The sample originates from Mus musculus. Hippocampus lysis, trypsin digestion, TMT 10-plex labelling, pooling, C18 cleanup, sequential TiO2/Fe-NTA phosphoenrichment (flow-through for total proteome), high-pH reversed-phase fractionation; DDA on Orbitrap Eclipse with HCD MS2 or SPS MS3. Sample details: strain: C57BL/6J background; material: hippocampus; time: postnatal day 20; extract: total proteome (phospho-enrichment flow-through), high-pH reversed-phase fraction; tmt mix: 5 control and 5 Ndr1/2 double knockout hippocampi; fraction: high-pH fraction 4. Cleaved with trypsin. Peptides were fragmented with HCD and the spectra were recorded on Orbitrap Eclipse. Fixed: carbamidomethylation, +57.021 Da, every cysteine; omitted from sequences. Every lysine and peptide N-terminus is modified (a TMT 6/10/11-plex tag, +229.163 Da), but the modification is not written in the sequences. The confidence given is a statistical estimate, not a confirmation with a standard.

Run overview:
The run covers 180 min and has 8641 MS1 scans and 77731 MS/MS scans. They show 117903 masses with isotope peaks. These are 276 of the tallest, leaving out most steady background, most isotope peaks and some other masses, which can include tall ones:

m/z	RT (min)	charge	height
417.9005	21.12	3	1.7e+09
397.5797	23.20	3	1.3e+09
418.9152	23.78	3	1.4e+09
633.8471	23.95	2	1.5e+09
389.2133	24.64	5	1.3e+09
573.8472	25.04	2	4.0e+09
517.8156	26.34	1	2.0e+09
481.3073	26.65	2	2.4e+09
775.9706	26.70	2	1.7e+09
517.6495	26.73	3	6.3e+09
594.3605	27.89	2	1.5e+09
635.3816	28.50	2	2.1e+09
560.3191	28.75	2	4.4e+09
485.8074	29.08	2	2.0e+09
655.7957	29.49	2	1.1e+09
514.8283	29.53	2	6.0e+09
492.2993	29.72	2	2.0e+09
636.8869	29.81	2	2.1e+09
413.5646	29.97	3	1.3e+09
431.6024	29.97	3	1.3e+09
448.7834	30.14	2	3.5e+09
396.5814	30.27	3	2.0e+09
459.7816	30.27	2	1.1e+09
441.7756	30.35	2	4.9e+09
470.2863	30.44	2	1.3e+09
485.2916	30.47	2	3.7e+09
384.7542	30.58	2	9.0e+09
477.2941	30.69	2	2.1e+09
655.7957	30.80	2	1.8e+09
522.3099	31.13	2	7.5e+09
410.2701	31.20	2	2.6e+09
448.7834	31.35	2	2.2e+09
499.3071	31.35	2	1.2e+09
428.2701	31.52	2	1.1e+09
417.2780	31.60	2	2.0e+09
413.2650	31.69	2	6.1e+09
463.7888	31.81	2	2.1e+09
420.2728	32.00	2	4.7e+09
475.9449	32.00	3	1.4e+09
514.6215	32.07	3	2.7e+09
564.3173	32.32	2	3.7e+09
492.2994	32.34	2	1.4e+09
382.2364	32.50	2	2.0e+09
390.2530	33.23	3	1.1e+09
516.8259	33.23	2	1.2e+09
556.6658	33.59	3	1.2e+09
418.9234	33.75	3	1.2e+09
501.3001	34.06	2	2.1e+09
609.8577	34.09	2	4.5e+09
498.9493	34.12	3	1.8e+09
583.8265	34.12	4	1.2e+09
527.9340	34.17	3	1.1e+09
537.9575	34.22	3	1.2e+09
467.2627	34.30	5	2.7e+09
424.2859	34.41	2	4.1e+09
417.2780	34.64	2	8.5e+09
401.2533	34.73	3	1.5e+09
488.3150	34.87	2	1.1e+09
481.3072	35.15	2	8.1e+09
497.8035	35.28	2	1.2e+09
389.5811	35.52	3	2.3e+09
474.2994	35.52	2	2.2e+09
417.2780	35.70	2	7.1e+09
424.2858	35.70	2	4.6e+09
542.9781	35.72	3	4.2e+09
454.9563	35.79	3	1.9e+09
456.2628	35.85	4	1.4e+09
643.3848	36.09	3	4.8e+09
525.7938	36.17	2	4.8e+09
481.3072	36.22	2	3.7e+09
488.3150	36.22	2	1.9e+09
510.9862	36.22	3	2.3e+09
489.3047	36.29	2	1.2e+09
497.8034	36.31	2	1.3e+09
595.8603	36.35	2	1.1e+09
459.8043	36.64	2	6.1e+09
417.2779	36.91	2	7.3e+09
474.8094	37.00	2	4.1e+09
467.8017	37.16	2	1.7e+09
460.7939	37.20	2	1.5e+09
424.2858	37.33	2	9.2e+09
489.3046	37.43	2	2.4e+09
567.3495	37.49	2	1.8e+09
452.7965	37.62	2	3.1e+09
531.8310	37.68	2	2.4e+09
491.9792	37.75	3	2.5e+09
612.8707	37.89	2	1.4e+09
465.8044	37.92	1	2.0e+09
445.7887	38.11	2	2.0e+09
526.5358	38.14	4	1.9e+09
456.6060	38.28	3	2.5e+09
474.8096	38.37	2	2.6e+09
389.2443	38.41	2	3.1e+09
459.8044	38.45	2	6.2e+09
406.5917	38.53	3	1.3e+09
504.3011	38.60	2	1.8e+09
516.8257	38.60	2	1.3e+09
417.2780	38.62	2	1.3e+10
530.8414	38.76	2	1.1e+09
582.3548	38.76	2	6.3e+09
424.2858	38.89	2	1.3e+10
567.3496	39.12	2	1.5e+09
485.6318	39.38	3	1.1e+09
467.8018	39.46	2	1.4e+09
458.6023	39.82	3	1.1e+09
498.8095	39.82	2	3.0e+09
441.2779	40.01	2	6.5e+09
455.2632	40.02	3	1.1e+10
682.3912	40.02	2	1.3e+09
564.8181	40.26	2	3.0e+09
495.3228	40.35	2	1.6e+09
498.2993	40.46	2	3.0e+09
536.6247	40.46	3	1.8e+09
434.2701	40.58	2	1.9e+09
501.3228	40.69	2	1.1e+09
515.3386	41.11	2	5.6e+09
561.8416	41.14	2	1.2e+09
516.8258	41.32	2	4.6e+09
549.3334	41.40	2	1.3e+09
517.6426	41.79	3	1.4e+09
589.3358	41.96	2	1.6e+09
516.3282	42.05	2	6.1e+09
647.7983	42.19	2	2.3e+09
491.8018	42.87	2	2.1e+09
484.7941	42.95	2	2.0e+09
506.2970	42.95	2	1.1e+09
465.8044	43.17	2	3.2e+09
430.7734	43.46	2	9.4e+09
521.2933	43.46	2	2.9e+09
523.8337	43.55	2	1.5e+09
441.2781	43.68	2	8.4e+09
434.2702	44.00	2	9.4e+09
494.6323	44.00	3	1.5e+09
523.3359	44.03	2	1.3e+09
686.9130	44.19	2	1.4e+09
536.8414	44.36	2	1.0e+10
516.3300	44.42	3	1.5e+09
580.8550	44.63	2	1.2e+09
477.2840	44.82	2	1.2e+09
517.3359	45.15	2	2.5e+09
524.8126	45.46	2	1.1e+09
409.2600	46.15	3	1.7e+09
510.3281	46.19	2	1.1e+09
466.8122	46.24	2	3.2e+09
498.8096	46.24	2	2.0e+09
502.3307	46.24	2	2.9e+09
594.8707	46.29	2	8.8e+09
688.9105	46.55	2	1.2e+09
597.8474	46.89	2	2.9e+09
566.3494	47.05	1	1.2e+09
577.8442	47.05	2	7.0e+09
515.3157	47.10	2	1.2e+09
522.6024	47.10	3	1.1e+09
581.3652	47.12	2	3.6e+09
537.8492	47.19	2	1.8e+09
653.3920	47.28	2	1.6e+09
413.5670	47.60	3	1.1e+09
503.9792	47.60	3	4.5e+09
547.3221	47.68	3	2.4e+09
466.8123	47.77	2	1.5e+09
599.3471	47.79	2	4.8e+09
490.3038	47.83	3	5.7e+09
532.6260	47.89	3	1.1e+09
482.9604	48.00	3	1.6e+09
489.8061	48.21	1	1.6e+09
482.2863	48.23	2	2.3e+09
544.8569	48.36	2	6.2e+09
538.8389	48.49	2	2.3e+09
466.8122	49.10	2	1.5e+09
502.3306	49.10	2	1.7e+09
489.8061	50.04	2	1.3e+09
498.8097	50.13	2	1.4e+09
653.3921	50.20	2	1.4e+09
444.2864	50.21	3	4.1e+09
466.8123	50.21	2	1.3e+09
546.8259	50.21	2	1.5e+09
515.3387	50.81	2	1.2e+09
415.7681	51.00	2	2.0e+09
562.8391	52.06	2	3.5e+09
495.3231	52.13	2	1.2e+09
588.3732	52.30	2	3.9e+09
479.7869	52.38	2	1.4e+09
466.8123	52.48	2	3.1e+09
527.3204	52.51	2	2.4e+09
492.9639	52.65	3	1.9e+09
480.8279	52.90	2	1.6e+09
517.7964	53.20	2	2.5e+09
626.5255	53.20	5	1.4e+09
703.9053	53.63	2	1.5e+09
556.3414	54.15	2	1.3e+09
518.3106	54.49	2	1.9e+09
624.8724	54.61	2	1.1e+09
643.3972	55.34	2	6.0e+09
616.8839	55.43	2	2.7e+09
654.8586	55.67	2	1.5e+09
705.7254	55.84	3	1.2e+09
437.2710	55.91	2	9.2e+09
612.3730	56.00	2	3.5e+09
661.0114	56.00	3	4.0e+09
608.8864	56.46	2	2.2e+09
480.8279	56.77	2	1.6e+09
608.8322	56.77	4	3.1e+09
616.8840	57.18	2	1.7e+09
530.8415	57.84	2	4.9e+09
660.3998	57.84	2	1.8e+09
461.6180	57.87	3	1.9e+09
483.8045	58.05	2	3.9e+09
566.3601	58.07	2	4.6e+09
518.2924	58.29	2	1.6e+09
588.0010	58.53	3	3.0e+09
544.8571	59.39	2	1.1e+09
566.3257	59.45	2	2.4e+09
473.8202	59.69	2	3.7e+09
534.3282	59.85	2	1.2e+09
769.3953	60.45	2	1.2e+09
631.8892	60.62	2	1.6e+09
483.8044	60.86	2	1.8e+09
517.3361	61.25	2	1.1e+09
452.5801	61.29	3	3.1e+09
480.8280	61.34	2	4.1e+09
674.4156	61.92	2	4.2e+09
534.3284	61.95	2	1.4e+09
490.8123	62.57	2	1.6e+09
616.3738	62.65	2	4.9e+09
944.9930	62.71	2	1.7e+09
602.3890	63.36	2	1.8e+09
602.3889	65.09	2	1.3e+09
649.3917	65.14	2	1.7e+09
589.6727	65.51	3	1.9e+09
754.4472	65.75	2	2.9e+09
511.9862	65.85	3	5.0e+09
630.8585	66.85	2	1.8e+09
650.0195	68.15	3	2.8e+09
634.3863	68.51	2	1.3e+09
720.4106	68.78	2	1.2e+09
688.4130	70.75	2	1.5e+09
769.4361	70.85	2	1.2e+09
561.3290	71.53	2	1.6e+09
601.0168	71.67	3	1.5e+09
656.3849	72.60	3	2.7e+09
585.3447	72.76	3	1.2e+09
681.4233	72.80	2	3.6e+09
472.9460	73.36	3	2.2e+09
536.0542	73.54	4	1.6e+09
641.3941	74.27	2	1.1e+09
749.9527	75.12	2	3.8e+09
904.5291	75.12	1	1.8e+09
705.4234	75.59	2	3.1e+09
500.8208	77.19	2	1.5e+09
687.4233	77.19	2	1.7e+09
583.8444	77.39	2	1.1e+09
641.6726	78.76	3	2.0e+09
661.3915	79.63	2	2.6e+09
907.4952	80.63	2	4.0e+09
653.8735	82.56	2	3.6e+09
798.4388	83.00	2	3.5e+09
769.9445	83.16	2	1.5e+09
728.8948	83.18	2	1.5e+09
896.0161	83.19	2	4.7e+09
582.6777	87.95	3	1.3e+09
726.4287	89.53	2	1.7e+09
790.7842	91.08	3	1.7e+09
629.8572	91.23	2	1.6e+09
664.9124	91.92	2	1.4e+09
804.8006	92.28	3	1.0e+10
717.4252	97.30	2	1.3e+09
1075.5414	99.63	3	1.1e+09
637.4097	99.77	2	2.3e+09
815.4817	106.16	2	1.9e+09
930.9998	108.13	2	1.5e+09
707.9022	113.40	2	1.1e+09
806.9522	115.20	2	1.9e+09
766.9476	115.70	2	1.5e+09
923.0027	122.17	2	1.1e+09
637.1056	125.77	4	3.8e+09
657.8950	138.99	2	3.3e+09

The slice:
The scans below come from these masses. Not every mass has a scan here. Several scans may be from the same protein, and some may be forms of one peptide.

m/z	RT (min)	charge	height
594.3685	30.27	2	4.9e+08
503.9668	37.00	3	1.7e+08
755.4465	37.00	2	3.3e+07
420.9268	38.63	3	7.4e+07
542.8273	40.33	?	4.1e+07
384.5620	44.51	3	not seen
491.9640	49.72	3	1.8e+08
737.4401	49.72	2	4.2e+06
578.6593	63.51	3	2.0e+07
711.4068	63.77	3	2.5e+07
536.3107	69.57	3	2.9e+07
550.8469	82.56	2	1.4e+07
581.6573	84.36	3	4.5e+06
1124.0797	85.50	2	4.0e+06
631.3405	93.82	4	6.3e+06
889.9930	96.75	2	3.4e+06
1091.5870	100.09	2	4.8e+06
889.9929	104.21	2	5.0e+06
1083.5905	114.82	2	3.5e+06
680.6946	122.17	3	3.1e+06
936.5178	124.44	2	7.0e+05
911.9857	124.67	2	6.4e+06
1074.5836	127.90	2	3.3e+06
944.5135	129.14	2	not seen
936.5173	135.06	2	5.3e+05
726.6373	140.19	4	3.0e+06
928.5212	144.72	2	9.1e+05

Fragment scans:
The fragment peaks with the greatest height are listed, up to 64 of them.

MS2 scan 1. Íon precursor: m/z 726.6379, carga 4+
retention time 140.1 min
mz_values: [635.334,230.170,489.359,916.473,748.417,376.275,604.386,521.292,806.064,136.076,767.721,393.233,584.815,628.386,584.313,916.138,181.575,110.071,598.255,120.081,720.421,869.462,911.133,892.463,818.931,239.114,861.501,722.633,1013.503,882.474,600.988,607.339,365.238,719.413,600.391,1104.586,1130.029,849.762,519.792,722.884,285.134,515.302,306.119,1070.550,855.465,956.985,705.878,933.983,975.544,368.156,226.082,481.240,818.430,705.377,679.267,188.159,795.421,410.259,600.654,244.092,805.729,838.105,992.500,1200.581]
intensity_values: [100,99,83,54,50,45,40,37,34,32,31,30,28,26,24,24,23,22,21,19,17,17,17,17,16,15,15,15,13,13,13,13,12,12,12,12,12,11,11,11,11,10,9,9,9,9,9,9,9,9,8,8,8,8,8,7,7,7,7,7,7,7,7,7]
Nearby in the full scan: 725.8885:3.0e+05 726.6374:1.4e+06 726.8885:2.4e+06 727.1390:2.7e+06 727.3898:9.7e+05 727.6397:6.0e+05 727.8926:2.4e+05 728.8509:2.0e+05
Candidates, best first:
1) YQNLLNEFSRLEERYDDLK (99%)
Explained peaks: b3 at 635.334, whole tag at 230.170, y2 at 489.359, b4 at 748.417, y1 at 376.275, y3 at 604.386, b2 at 521.292, immonium Y at 136.076, b1 at 393.233, y7(2+) isotope at 584.815, y7(2+) at 584.313, immonium F at 120.081, a4 at 720.421, b5 at 861.501, y14-NH3(2+) at 1013.503, y5 at 882.474, y12(3+) isotope at 600.988, a3 at 607.339, a1 at 365.238, y4 at 719.413, b7 at 1104.586, y6(2+) at 519.792, y9(2+) isotope at 705.878, b6 at 975.544, int NE-H2O at 226.082, y11-NH3(2+) at 818.430, y9(2+) at 705.377, y12(3+) at 600.654, int NE at 244.092, b17(3+) at 805.729

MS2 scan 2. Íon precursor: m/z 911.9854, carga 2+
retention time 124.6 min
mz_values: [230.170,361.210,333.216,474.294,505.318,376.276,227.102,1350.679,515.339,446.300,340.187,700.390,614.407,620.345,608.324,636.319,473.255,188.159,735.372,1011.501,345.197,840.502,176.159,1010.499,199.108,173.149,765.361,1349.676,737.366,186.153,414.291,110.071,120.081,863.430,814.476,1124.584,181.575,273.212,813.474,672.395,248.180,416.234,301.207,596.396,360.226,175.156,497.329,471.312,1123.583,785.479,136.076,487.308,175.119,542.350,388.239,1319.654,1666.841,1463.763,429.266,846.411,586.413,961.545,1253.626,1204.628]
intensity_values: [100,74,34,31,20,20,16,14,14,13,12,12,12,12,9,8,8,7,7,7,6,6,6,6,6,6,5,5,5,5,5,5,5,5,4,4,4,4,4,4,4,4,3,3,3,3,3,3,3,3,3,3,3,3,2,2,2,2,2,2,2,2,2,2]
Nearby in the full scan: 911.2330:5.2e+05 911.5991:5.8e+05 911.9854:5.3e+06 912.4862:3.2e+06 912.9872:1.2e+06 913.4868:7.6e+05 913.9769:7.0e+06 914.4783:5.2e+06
Candidates, best first:
1) MLPELFQDDEK (99%)
Explained peaks: whole tag at 230.170, b1 at 361.210, a1 at 333.216, b2 at 474.294, y2 at 505.318, y1 at 376.276, int PE at 227.102, a2 at 446.300, int LPE at 340.187, b4 at 700.390, y3 at 620.345, y4 at 735.372, y6 isotope at 1011.501, y6 at 1010.499, int PE-CO at 199.108, y9 at 1349.676, immonium F at 120.081, y5 at 863.430, b5 at 813.474, a4 at 672.395, y7 at 1123.583, a5 at 785.479, y2-H2O at 487.308, y5-NH3 at 846.411

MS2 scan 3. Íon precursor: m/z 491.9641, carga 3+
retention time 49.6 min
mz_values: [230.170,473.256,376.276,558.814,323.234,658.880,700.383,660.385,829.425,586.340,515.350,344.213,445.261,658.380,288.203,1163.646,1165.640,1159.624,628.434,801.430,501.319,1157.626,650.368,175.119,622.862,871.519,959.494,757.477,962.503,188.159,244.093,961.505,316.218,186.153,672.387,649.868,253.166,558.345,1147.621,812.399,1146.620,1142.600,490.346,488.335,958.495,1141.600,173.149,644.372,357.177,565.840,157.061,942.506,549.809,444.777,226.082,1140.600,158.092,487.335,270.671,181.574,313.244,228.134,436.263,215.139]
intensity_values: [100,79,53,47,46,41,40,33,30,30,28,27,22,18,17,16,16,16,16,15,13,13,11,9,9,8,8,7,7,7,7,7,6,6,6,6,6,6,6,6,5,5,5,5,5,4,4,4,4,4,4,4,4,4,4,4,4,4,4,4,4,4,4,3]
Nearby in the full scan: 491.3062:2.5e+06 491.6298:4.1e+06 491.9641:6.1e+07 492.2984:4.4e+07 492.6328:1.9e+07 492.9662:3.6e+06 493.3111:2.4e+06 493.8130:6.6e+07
Candidates, best first:
1) NELNELRK (99%)
Explained peaks: whole tag at 230.170, b2 at 473.256, y1 at 376.276, y3(2+) at 323.234, b4 at 700.383, b5 at 829.425, b3 at 586.340, y2-NH3 at 515.350, b1 at 344.213, a2 at 445.261, y3-NH3 at 628.434, a5 at 801.430, y6(2+) at 501.319, y5-NH3 at 871.519, y4-NH3 at 757.477, int NE at 244.093, a1 at 316.218, a4 at 672.387, a3 at 558.345, b5-NH3 at 812.399, int ELN at 357.177, y7(2+) at 565.840, b6 at 942.506, b7(2+) at 549.809, y5(2+) at 444.777, int NE-H2O at 226.082, int LN at 228.134, y5-NH3(2+) at 436.263

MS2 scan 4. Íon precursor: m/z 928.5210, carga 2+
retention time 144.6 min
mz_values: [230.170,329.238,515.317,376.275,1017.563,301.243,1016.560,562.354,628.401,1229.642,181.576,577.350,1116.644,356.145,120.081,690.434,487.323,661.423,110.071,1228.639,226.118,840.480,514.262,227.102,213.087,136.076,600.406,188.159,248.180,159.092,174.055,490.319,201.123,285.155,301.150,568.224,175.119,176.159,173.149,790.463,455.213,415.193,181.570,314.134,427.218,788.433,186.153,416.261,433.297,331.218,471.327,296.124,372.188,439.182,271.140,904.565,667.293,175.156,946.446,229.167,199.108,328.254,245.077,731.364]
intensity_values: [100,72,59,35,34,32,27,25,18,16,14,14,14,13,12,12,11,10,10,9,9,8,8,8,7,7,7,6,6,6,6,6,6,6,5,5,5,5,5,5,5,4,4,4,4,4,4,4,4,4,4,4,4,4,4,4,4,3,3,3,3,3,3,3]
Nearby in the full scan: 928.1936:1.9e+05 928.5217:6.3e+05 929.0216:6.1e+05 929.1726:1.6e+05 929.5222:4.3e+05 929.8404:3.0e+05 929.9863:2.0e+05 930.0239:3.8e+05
Candidates, best first:
1) VWIPDPEEVWK (99%)
Explained peaks: whole tag at 230.170, b1 at 329.238, b2 at 515.317, y1 at 376.275, y6 isotope at 1017.563, a1 at 301.243, y6 at 1016.560, y2 at 562.354, b3 at 628.401, int PEE at 356.145, a2 at 487.323, y3 at 661.423, y8 at 1228.639, b5 at 840.480, int PE at 227.102, int PD at 213.087, a3 at 600.406, immonium W at 159.092, int PDPEE at 568.224, y4 at 790.463, int PEEV at 455.213, int PDPE at 439.182, int PDPEEV at 667.293, int PE-CO at 199.108

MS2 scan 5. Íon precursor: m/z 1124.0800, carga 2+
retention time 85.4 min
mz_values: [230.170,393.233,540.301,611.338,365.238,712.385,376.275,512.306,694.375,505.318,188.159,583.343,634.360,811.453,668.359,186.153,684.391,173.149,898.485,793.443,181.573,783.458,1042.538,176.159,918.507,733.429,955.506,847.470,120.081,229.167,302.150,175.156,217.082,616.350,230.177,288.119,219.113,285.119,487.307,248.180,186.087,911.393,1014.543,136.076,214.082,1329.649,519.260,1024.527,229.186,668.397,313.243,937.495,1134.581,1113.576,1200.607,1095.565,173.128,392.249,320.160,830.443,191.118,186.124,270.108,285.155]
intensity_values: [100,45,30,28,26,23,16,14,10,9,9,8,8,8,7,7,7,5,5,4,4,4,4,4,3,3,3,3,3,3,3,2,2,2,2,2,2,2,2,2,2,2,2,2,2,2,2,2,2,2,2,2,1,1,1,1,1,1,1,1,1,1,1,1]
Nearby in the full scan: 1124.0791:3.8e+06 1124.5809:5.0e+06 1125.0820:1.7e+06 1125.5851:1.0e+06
Candidates, best first:
1) YFATVSGSASEANVEEK (99%)
Explained peaks: whole tag at 230.170, b1 at 393.233, b2 at 540.301, b3 at 611.338, a1 at 365.238, b4 at 712.385, y1 at 376.275, a2 at 512.306, b4-H2O at 694.375, y2 at 505.318, a3 at 583.343, y3 at 634.360, b5 at 811.453, a4 at 684.391, b6 at 898.485, b5-H2O at 793.443, a5 at 783.458, b8 at 1042.538, y6 at 918.507, y4 at 733.429, b7 at 955.506, y5 at 847.470, immonium F at 120.081, int FAT-H2O at 302.150, int SE at 217.082, y3-H2O at 616.350, int ASE at 288.119, int FA at 219.113, y2-H2O at 487.307, int AN at 186.087, a8 at 1014.543, immonium Y at 136.076, b11 at 1329.649, b8-H2O at 1024.527, b7-H2O at 937.495, y8 at 1134.581, b9 at 1113.576, b10 at 1200.607, b9-H2O at 1095.565, int FAT at 320.160, y5-NH3 at 830.443, int FA-CO at 191.118, int ASE-H2O at 270.108, int ANV at 285.155

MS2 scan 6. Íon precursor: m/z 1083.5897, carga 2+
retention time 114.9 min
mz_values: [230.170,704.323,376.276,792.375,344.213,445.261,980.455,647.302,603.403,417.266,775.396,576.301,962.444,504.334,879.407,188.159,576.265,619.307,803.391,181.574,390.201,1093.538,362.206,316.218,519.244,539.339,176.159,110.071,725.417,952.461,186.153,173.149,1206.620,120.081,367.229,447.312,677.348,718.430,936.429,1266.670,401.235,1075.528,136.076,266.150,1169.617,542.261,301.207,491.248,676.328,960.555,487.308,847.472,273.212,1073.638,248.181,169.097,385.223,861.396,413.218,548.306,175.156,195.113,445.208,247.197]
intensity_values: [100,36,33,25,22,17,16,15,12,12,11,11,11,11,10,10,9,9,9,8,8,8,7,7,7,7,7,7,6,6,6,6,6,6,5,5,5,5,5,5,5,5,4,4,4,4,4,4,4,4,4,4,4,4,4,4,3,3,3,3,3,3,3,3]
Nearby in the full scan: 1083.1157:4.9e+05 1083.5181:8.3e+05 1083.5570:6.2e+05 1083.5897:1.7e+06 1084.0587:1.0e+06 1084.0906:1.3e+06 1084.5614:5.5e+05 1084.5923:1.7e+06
Candidates, best first:
1) NTMTDSTILLEDVQK (99%)
Explained peaks: whole tag at 230.170, y1 at 376.276, b5 at 792.375, b1 at 344.213, b2 at 445.261, b7 at 980.455, y3 at 603.403, a2 at 417.266, b3 at 576.301, b7-H2O at 962.444, y2 at 504.334, b6 at 879.407, b8 at 1093.538, a1 at 316.218, a7 at 952.461, b9 at 1206.620, b4 at 677.348, y4 at 718.430, b8-H2O at 1075.528, y6 at 960.555, y2-NH3 at 487.308, y5 at 847.472, y7 at 1073.638, b6-H2O at 861.396, a3 at 548.306

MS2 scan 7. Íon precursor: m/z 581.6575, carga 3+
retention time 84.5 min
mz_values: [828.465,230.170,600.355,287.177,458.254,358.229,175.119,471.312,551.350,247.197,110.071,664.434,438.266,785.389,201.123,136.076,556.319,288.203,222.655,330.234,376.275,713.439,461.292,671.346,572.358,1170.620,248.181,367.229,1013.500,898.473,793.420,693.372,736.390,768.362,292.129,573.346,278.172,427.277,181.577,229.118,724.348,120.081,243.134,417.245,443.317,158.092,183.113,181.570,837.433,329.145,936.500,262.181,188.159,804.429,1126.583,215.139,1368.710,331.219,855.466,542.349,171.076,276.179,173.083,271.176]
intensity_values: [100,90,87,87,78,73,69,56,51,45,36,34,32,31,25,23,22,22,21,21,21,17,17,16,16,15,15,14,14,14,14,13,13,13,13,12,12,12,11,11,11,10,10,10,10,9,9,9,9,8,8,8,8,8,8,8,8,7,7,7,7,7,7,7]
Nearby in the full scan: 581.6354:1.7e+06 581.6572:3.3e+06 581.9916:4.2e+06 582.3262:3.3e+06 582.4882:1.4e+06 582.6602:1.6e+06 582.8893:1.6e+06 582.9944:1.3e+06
Candidates, best first:
1) QLELDLNDERLR (99%)
Explained peaks: b5 at 828.465, whole tag at 230.170, b3 at 600.355, y4(2+) at 287.177, y7(2+) at 458.254, b1 at 358.229, y1 at 175.119, b2 at 471.312, y6-NH3 at 785.389, int LD-CO at 201.123, y4-NH3 at 556.319, y2 at 288.203, y3(2+) at 222.655, a1 at 330.234, b4 at 713.439, y5-NH3 at 671.346, a3 at 572.358, b8 at 1170.620, y8-NH3 at 1013.500, y7-NH3 at 898.473, y11(2+) at 693.372, y4 at 573.346, y4-H2O(2+) at 278.172, y3-NH3 at 427.277, int LD at 229.118, int LE at 243.134, a2 at 443.317, y1-NH3 at 158.092, y9-NH3 at 1126.583, int LE-CO at 215.139, y11-NH3 at 1368.710, y2-NH3 at 271.176

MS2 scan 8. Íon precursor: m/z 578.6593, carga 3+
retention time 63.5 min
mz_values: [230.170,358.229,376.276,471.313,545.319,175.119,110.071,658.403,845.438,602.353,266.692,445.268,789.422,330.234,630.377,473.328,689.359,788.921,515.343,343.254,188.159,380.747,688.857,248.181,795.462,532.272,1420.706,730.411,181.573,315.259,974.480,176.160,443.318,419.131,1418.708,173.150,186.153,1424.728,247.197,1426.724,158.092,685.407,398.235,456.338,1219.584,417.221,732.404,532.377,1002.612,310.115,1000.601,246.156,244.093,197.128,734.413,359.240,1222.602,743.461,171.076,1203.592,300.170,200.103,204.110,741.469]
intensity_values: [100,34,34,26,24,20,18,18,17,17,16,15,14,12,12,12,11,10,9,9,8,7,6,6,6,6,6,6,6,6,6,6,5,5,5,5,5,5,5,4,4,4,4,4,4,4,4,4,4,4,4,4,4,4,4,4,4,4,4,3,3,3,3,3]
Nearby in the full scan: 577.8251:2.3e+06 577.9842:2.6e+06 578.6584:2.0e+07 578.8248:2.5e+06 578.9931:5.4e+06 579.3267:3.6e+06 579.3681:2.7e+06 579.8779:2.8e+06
Candidates, best first:
1) QLMQDELDRK (99%)
Explained peaks: whole tag at 230.170, b1 at 358.229, y1 at 376.276, b2 at 471.313, b5 at 845.438, b3 at 602.353, y2(2+) at 266.692, y5(2+) at 445.268, a1 at 330.234, y3-NH3 at 630.377, y4(2+) at 380.747, b4 at 730.411, b6 at 974.480, a2 at 443.318, y2 at 532.377, y4-NH3 at 743.461

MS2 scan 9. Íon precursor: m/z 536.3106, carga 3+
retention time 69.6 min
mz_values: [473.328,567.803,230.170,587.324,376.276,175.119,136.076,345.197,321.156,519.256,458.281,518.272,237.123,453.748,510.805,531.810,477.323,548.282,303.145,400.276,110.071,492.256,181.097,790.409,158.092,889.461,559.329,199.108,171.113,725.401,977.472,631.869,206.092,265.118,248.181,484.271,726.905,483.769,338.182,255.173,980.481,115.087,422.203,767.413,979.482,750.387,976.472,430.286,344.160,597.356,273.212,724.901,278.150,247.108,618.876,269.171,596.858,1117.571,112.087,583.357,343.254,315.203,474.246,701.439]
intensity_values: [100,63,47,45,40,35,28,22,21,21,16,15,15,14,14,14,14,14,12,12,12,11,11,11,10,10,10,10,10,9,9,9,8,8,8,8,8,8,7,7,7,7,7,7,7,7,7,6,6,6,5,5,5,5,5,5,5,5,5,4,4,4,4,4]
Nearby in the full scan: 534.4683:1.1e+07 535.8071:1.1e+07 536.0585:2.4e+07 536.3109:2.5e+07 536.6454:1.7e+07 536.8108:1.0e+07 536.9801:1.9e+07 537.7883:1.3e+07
Candidates, best first:
1) DLEYRLDPK (99%)
Explained peaks: y2 at 473.328, b7(2+) at 567.803, whole tag at 230.170, b3 at 587.324, y1 at 376.276, immonium Y at 136.076, b1 at 345.197, b2 at 458.281, b5(2+) at 453.748, y6(2+) at 510.805, int YRLD at 548.282, b5-NH3 at 889.461, a3 at 559.329, y8(2+) at 631.869, b4 at 750.387, a2 at 430.286, b7-NH3 at 1117.571, immonium R-NH3 at 112.087, y4 at 701.439

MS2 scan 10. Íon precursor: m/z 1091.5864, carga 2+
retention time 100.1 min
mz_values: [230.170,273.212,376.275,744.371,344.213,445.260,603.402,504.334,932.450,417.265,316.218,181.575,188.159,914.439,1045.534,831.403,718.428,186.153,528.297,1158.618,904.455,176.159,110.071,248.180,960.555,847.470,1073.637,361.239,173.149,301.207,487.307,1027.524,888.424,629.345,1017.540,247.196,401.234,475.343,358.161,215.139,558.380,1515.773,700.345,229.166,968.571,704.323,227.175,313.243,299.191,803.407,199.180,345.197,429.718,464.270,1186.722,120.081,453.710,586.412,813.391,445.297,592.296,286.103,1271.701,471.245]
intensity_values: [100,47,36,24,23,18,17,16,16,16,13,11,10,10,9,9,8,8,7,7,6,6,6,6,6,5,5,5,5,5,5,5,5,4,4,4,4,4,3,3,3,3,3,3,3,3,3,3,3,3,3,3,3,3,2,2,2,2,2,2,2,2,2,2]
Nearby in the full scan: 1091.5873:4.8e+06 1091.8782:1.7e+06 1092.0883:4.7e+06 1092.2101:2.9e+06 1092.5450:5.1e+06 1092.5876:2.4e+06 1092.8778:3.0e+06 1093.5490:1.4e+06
Against scan 6, this peptide measures about 15.99 Da heavier. Shared peaks include that scan's b2, y1, y2, y3, y4, y5, y6 and y7. Shifted by that mass: scan 6's b3 to 592.296.
Candidates, best first:
1) NTM[Oxidation]TDSTILLEDVQK (99%)
Explained peaks: whole tag at 230.170, y1 at 376.275, b5-CH4SO at 744.371, b1 at 344.213, b2 at 445.260, y3 at 603.402, y2 at 504.334, b7-CH4SO at 932.450, a2 at 417.265, a1 at 316.218, b8-CH4SO at 1045.534, b6-CH4SO at 831.403, y4 at 718.428, b3-CH4SO at 528.297, b9-CH4SO at 1158.618, y6 at 960.555, y5 at 847.470, y7 at 1073.637, y2-NH3 at 487.307, b4-CH4SO at 629.345, int LED at 358.161, b12-CH4SO at 1515.773, y8 at 1186.722, b3 at 592.296, b10-CH4SO at 1271.701, int LLED at 471.245

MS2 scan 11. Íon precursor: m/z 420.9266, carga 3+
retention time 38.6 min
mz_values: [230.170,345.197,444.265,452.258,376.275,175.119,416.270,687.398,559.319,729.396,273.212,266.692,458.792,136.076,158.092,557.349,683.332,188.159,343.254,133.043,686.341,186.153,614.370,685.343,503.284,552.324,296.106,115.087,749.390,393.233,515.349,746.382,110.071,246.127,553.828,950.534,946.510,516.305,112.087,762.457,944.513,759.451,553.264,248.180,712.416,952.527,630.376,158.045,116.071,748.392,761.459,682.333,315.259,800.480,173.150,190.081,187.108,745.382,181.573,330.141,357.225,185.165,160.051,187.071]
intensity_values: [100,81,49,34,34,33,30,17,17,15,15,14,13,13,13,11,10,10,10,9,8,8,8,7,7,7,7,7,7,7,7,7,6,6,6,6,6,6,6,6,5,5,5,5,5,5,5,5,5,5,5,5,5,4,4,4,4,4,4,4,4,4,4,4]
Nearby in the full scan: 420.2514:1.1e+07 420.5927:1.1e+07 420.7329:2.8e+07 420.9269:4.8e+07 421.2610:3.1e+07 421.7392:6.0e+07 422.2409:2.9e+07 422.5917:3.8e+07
Candidates, best first:
1) DVLGDRK (99%)
Explained peaks: whole tag at 230.170, b1 at 345.197, b2 at 444.265, y1 at 376.275, a2 at 416.270, y4-NH3 at 687.398, b5 at 729.396, y2(2+) at 266.692, y6(2+) at 458.792, b3 at 557.349, b4 at 614.370, y2-NH3 at 515.349, immonium R-NH3 at 112.087, y3-NH3 at 630.376, y5-NH3 at 800.480

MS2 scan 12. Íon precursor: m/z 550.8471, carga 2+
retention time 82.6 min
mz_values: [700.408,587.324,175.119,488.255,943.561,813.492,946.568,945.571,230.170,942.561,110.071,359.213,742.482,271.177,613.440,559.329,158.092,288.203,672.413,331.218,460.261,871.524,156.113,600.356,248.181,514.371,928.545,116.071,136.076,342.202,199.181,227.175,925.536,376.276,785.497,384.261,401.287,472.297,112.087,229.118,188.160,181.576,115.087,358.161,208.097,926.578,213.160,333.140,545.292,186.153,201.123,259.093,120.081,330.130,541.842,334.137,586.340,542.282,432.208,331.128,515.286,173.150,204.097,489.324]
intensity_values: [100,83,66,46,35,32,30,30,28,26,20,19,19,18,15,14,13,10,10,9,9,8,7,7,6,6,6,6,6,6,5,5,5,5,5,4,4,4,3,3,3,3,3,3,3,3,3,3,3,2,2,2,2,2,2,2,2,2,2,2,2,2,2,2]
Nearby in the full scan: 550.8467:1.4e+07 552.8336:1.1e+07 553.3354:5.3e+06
Candidates, best first:
1) EEVLILR (99%)
Explained peaks: b4 at 700.408, b3 at 587.324, y1 at 175.119, b2 at 488.255, b5 at 813.492, whole tag at 230.170, b1 at 359.213, y6 at 742.482, y2-NH3 at 271.177, y5 at 613.440, a3 at 559.329, y1-NH3 at 158.092, y2 at 288.203, a4 at 672.413, a1 at 331.218, a2 at 460.261, y4 at 514.371, int EVL at 342.202, int LI-CO at 199.181, int LI at 227.175, a5 at 785.497, y3-NH3 at 384.261, y3 at 401.287, immonium R-NH3 at 112.087, int EV at 229.118, b6 at 926.578, int VL at 213.160, int EV-CO at 201.123, precursor-H2O(2+) at 541.842

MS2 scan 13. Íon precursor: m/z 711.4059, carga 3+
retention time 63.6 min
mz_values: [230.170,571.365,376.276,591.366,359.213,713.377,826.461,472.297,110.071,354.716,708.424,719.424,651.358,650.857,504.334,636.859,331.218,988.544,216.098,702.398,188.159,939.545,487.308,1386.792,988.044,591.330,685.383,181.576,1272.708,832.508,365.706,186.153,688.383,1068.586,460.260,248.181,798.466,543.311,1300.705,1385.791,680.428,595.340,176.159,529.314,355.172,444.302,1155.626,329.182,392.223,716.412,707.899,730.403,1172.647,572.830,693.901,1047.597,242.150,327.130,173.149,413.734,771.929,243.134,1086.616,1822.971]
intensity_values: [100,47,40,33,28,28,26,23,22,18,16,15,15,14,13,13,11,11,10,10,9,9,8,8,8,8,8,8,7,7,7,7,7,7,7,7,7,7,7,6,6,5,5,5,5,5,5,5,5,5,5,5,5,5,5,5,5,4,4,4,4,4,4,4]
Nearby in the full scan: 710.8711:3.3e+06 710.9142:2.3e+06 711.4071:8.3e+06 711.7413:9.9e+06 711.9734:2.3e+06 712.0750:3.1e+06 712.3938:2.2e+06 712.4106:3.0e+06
Candidates, best first:
1) ETNRLLESQLQSQK (99%)
Explained peaks: whole tag at 230.170, y1 at 376.276, y3 at 591.366, b1 at 359.213, b4-NH3 at 713.377, b5-NH3 at 826.461, y4 at 719.424, b9(2+) isotope at 651.358, b9(2+) at 650.857, y2 at 504.334, y9-NH3(2+) at 636.859, a1 at 331.218, int TN at 216.098, y4-NH3 at 702.398, b6-NH3 at 939.545, y2-NH3 at 487.308, y10-NH3 isotope at 1386.792, y9-NH3 at 1272.708, y5 at 832.508, b4(2+) at 365.706, b7-NH3 at 1068.586, b2 at 460.260, b7(2+) at 543.311, b9 at 1300.705, y10-NH3 at 1385.791, b8-NH3 at 1155.626, int SQL at 329.182, b4 at 730.403, b8 at 1172.647, y7 at 1047.597, int QL at 242.150, b5-NH3(2+) at 413.734, int LE at 243.134

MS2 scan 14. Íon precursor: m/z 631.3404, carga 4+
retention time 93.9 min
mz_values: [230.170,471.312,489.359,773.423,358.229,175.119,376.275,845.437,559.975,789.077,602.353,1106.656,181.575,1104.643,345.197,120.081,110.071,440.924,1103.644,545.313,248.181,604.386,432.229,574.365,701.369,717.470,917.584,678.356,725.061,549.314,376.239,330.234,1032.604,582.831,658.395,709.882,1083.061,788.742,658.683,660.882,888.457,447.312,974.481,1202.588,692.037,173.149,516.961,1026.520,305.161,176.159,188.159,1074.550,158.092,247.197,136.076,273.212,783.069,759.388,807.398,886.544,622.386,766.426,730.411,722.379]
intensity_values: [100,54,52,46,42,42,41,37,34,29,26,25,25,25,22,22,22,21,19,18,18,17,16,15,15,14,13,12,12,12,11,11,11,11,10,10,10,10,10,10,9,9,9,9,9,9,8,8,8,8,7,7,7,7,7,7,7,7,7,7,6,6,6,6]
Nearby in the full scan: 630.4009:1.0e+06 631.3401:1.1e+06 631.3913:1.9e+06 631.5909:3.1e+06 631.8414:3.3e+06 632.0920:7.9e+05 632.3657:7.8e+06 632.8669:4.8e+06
Compared with scan 8, the neutral mass is about 788.38 Da heavier. The peaks in common include scan 8's b1, b2, b3, b4, b5 and b6. Moved by the same mass, divided by the ion's charge: that scan's y2(2+) to 660.882 (y8(2+) here).
Candidates, best first:
1) QLMQDELDRKEEQVFR (99%)
Explained peaks: whole tag at 230.170, b2 at 471.312, b1 at 358.229, y1 at 175.119, b5 at 845.437, y11(3+) at 559.975, b3 at 602.353, immonium F at 120.081, y8(3+) at 440.924, b13(3+) at 701.369, y5 at 678.356, y4 at 549.314, a1 at 330.234, y7(2+) at 582.831, y9-NH3(2+) at 709.882, y15(2+) at 1083.061, b12(3+) at 658.683, y8(2+) at 660.882, y12-NH3(2+) at 888.457, b6 at 974.481, b8 at 1202.588, y10(3+) at 516.961, y14(2+) at 1026.520, y2-NH3 at 305.161, y15-NH3(2+) at 1074.550, y1-NH3 at 158.092, y6 at 807.398, y10-NH3(2+) at 766.426, b4 at 730.411, y15(3+) at 722.379

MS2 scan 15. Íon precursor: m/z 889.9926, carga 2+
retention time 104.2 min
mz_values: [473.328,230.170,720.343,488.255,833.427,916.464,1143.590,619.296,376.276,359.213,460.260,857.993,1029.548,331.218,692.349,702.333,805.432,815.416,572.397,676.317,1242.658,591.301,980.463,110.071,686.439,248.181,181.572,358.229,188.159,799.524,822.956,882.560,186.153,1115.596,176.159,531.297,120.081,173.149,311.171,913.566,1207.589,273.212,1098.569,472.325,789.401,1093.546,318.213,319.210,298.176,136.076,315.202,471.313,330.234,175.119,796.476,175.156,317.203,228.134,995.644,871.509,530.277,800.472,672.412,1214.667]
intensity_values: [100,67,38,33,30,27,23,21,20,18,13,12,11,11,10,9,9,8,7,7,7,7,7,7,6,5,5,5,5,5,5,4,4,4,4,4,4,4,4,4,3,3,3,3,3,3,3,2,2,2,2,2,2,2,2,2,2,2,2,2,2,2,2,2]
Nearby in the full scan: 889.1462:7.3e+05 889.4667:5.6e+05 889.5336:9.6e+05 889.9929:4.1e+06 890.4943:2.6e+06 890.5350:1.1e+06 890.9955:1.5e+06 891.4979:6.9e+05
Candidates, best first:
1) EEMTLM[Oxidation]LNVPK (99%)
Explained peaks: y2 at 473.328, whole tag at 230.170, b4 at 720.343, b2 at 488.255, b5 at 833.427, b6-CH4SO at 916.464, b8-CH4SO at 1143.590, b3 at 619.296, y1 at 376.276, b1 at 359.213, a2 at 460.260, precursor-CH4SO(2+) at 857.993, b7-CH4SO at 1029.548, a1 at 331.218, a4 at 692.349, b4-H2O at 702.333, a5 at 805.432, b5-H2O at 815.416, y3 at 572.397, b9-CH4SO at 1242.658, a3 at 591.301, b6 at 980.463, y4 at 686.439, y5 at 799.524, y6-CH4SO at 882.560, int NVP at 311.171, b8 at 1207.589, b7 at 1093.546, int LN at 228.134, y7-CH4SO at 995.644

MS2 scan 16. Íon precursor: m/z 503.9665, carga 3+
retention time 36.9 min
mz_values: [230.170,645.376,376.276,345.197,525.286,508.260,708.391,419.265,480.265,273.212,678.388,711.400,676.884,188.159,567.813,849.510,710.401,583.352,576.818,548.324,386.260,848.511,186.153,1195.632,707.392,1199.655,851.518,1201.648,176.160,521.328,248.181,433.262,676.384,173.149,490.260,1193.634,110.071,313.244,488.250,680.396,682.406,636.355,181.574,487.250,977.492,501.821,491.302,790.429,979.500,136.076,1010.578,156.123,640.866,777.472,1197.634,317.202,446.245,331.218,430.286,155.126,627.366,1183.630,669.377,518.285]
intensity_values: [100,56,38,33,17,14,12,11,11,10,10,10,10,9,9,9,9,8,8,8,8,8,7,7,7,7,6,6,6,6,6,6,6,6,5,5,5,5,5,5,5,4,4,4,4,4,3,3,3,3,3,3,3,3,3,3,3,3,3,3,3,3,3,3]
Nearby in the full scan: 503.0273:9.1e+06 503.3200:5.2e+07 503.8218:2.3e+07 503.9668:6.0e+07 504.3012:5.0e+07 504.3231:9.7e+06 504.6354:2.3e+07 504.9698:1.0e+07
Candidates, best first:
1) DYKPGDK (99%)
Explained peaks: whole tag at 230.170, y4 at 645.376, y1 at 376.276, b1 at 345.197, b2 at 508.260, a2 at 480.265, b6(2+) at 567.813, y6(2+) at 583.352, y3 at 548.324, b3(2+) at 433.262, y5(2+) at 501.821, y2 at 491.302, immonium Y at 136.076, a1 at 317.202, y4-H2O at 627.366

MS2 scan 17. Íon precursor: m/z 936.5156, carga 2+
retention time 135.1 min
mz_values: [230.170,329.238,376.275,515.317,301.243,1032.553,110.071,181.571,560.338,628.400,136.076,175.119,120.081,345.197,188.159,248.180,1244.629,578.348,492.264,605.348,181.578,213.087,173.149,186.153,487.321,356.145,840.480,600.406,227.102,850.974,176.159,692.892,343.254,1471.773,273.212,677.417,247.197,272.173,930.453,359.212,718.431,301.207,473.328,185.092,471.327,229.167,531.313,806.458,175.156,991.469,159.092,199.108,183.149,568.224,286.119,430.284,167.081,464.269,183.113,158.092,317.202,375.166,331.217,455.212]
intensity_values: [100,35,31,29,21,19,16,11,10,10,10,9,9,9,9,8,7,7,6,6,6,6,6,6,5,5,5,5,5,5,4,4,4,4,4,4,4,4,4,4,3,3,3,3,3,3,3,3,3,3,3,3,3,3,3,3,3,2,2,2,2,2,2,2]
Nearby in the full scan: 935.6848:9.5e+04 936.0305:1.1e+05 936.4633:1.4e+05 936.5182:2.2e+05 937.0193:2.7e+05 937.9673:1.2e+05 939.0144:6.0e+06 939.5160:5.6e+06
Relative to scan 4, the neutral mass is about 15.99 Da heavier. The peaks in common include scan 4's b1, b2, b3, b5 and y1. Shifted by that mass: scan 4's y2 to 578.348, y3 to 677.417, y4 to 806.458, y6 to 1032.553, y8 to 1244.629.
Candidates, best first:
1) VWIPDPEEVW[Oxidation]K (90%)
Explained peaks: whole tag at 230.170, b1 at 329.238, y1 at 376.275, b2 at 515.317, a1 at 301.243, y6 at 1032.553, y2-H2O at 560.338, b3 at 628.400, y8 at 1244.629, y2 at 578.348, a2 at 487.321, int PEE at 356.145, b5 at 840.480, a3 at 600.406, y3 at 677.417, y4 at 806.458, immonium W at 159.092, int PDPEE at 568.224, int PEEV at 455.212

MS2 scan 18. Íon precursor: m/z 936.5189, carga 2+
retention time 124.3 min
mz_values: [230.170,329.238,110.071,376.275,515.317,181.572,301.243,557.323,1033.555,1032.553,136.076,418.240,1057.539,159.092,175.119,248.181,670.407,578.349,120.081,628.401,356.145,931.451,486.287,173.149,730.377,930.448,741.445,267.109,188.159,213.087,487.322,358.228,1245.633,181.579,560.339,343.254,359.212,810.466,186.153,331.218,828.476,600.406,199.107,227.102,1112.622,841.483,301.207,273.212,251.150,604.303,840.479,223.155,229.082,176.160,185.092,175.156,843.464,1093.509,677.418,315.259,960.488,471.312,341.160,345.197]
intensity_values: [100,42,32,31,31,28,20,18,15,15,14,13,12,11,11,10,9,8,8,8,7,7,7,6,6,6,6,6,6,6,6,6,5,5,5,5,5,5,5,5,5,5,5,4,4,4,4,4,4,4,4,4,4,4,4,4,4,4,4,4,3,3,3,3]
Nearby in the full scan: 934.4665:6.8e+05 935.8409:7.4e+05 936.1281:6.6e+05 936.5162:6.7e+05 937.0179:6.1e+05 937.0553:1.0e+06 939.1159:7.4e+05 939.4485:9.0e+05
The same precursor as scan 17, but 11 min earlier. The peaks in common include scan 17's b1, b2, b3, b5, y1, y2, y3 and y6.
Candidates, best first:
1) VWIPDPEEVW[Oxidation]K (90%)
Explained peaks: whole tag at 230.170, b1 at 329.238, y1 at 376.275, b2 at 515.317, a1 at 301.243, y6 isotope at 1033.555, y6 at 1032.553, immonium W at 159.092, y2 at 578.349, b3 at 628.401, int PEE at 356.145, a2 at 487.322, y2-H2O at 560.339, a3 at 600.406, b5 isotope at 841.483, b5 at 840.479, y3 at 677.418

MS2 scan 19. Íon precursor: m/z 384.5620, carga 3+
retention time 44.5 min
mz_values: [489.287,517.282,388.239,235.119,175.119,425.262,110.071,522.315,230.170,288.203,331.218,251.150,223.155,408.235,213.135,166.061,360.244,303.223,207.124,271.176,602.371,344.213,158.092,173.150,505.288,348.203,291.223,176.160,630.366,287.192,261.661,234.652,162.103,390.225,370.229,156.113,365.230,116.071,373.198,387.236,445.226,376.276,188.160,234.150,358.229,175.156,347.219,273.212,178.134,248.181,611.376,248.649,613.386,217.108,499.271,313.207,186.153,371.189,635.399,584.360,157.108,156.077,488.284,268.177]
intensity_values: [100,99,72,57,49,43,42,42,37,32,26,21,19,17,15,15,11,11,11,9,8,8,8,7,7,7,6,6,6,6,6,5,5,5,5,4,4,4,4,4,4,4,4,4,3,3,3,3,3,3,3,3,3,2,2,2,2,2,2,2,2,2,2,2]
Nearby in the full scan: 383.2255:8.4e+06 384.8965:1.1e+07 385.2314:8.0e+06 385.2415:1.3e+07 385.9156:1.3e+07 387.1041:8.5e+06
Candidates, best first:
1) TGELPHLR (99%)
Explained peaks: b7(2+) at 489.287, b3 at 517.282, b2 at 388.239, int PH at 235.119, y1 at 175.119, y3 at 425.262, immonium H at 110.071, y4 at 522.315, whole tag at 230.170, y2 at 288.203, b1 at 331.218, int HL at 251.150, int HL-CO at 223.155, y3-NH3 at 408.235, y3(2+) at 213.135, a2 at 360.244, a1 at 303.223, int PH-CO at 207.124, y2-NH3 at 271.176, a4 at 602.371, y1-NH3 at 158.092, y4-NH3 at 505.288, int LPH at 348.203, b4 at 630.366, y4(2+) at 261.661, b2-H2O at 370.229, b3-H2O at 499.271, y5 at 635.399, y1-H2O at 157.108

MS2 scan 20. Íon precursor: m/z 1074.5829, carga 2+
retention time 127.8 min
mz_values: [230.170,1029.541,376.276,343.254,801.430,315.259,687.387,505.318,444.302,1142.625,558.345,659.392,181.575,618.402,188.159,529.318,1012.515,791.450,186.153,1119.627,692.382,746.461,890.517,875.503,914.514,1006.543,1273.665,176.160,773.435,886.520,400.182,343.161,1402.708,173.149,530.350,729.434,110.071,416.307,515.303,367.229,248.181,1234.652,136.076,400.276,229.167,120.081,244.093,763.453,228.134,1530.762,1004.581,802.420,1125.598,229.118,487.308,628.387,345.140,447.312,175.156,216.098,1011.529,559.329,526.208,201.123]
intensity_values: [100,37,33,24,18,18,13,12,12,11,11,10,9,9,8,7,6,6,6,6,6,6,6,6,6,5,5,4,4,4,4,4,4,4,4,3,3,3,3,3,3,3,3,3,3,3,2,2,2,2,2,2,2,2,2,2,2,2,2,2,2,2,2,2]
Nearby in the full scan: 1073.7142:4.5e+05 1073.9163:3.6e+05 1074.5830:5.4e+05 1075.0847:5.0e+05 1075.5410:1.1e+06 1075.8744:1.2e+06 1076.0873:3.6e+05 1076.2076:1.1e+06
Candidates, best first:
1) LTNENLDLMEQLEK (99%)
Explained peaks: whole tag at 230.170, b7 at 1029.541, y1 at 376.276, b1 at 343.254, b5 at 801.430, a1 at 315.259, b4 at 687.387, y2 at 505.318, b2 at 444.302, b8 at 1142.625, b3 at 558.345, a4 at 659.392, y3 at 618.402, b7-NH3 at 1012.515, y7 at 1119.627, y4 at 746.461, y5 at 875.503, b6 at 914.514, y6 at 1006.543, b9 at 1273.665, a5 at 773.435, a6 at 886.520, int NLD at 343.161, b10 at 1402.708, a3 at 530.350, y4-NH3 at 729.434, a2 at 416.307, y8 at 1234.652, int NE at 244.093, int NL at 228.134, b11 at 1530.762, b8-NH3 at 1125.598, int LD at 229.118, y2-H2O at 487.308, int TNE at 345.140, int TN at 216.098, b7-H2O at 1011.529, int LD-CO at 201.123

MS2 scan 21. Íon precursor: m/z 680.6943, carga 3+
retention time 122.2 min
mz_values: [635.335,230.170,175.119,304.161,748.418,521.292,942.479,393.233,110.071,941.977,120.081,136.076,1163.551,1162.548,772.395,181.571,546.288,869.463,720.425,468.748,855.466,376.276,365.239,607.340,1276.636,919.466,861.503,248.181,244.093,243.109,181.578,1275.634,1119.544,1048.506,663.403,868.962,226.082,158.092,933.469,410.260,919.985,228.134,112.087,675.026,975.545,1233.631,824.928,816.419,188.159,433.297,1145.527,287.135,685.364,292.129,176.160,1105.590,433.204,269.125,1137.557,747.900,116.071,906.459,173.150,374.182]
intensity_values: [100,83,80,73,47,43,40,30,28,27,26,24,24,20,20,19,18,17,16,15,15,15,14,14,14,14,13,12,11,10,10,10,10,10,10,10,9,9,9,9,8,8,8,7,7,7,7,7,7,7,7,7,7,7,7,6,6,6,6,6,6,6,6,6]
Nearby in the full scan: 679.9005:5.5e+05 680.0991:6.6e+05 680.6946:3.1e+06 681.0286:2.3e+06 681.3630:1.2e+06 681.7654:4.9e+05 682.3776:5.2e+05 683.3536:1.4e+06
Against scan 1, this peptide measures about 863.46 Da lighter. The peaks in common include that scan's b1, b2, b3, b4, b5 and b6.
Candidates, best first:
1) YQNLLNEFSRLEER (99%)
Explained peaks: b3 at 635.335, whole tag at 230.170, y1 at 175.119, y2 at 304.161, b4 at 748.418, b2 at 521.292, b1 at 393.233, immonium F at 120.081, immonium Y at 136.076, y9-NH3 isotope at 1163.551, y9-NH3 at 1162.548, y6-NH3 at 772.395, y4 at 546.288, b12(2+) isotope at 869.463, a4 at 720.425, y7(2+) at 468.748, a1 at 365.239, a3 at 607.340, y10-NH3 isotope at 1276.636, y7-NH3 at 919.466, b5 at 861.503, int NE at 244.093, int QN at 243.109, y10-NH3 at 1275.634, y8-NH3 at 1048.506, b12(2+) at 868.962, int NE-H2O at 226.082, y1-NH3 at 158.092, int NL at 228.134, immonium R-NH3 at 112.087, precursor-NH3(3+) at 675.026, b6 at 975.545, y2-NH3 at 287.135, y5-NH3 at 685.364, y3 at 433.204, b10(2+) at 747.900

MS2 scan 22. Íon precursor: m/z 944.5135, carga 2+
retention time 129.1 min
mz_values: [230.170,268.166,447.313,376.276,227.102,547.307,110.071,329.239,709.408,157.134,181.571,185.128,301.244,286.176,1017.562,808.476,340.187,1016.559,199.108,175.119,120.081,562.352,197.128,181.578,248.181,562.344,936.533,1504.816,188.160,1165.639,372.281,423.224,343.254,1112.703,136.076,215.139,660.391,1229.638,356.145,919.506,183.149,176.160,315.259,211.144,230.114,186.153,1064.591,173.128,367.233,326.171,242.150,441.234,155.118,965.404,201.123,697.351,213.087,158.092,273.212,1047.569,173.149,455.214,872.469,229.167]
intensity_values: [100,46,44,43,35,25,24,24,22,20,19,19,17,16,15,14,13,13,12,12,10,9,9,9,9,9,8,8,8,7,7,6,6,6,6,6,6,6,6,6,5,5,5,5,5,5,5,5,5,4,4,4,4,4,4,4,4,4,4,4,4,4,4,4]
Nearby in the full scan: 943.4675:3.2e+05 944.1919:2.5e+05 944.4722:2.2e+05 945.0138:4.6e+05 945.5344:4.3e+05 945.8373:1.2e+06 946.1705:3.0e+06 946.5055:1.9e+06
Against scan 4, this peptide measures about 31.99 Da heavier. Recurring here: scan 4's b1, y1, y2 and y6. Moved by the same mass: scan 4's b2 to 547.307, b3 to 660.391, b5 to 872.469.
Candidates, best first:
1) VW[Dioxidation]IPDPEEVWK (90%)
Explained peaks: whole tag at 230.170, y1 at 376.276, b2 at 547.307, b1 at 329.239, a1 at 301.244, y6 isotope at 1017.562, y6 at 1016.559, y2 at 562.352, b3 at 660.391, y5 at 919.506, b5 at 872.469

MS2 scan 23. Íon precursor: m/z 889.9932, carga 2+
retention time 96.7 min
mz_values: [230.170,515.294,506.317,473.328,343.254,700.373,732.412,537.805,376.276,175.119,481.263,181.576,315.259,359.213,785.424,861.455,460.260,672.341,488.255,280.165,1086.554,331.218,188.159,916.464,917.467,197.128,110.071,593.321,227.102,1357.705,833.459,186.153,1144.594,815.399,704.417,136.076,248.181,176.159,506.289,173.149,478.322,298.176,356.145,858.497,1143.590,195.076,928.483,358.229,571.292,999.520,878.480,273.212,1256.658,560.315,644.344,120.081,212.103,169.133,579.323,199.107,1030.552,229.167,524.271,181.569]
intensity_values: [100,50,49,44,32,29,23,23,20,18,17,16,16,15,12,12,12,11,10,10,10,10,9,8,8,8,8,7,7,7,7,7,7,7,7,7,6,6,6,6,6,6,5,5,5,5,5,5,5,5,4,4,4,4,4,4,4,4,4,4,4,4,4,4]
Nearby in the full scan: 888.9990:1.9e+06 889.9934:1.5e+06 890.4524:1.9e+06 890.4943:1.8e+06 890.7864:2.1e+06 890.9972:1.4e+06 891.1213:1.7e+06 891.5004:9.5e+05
Candidates, best first: none found

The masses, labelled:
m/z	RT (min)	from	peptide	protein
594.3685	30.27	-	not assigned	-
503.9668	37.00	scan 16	DYKPGDK	Myo5a
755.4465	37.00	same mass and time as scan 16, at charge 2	DYKPGDK	Myo5a
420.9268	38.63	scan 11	DVLGDRK	Myo5a
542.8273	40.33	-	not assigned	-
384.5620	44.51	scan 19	TGELPHLR	Myo5a
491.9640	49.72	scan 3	NELNELRK	Myo5a
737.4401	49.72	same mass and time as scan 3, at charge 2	NELNELRK	Myo5a
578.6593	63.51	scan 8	QLMQDELDRK	Myo5a
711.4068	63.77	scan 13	ETNRLLESQLQSQK	Myo5a
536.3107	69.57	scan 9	DLEYRLDPK	Myo5a
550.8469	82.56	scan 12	EEVLILR	Myo5a (or a close relative)
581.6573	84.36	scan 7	QLELDLNDERLR	Myo5a
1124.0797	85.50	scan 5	YFATVSGSASEANVEEK	Myo5a
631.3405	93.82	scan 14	QLMQDELDRKEEQVFR	Myo5a
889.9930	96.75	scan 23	not assigned	-
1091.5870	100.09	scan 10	NTM[Oxidation]TDSTILLEDVQK	Myo5a
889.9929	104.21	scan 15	EEMTLM[Oxidation]LNVPK	Myo5a
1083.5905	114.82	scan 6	NTMTDSTILLEDVQK	Myo5a
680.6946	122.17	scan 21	YQNLLNEFSRLEER	Myo5a
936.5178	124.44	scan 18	VWIPDPEEVW[Oxidation]K	Myo5a
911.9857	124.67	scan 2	MLPELFQDDEK	Myo5a
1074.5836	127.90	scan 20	LTNENLDLMEQLEK	a variant or close relative of Myo5a
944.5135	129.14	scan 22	VW[Dioxidation]IPDPEEVWK	Myo5a
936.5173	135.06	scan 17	VWIPDPEEVW[Oxidation]K	Myo5a
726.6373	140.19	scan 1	YQNLLNEFSRLEERYDDLK	Myo5a
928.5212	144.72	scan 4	VWIPDPEEVWK	Myo5a

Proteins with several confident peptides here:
- Scans 1, 2, 3, 4, 5, 6, 7, 8, 9, 10, 11, 12, 13, 14, 15, 16, 17, 18, 19, 20, 21 and 22: 18 peptides of Unconventional myosin-Va (Myo5a, Q99104) or of its close relatives.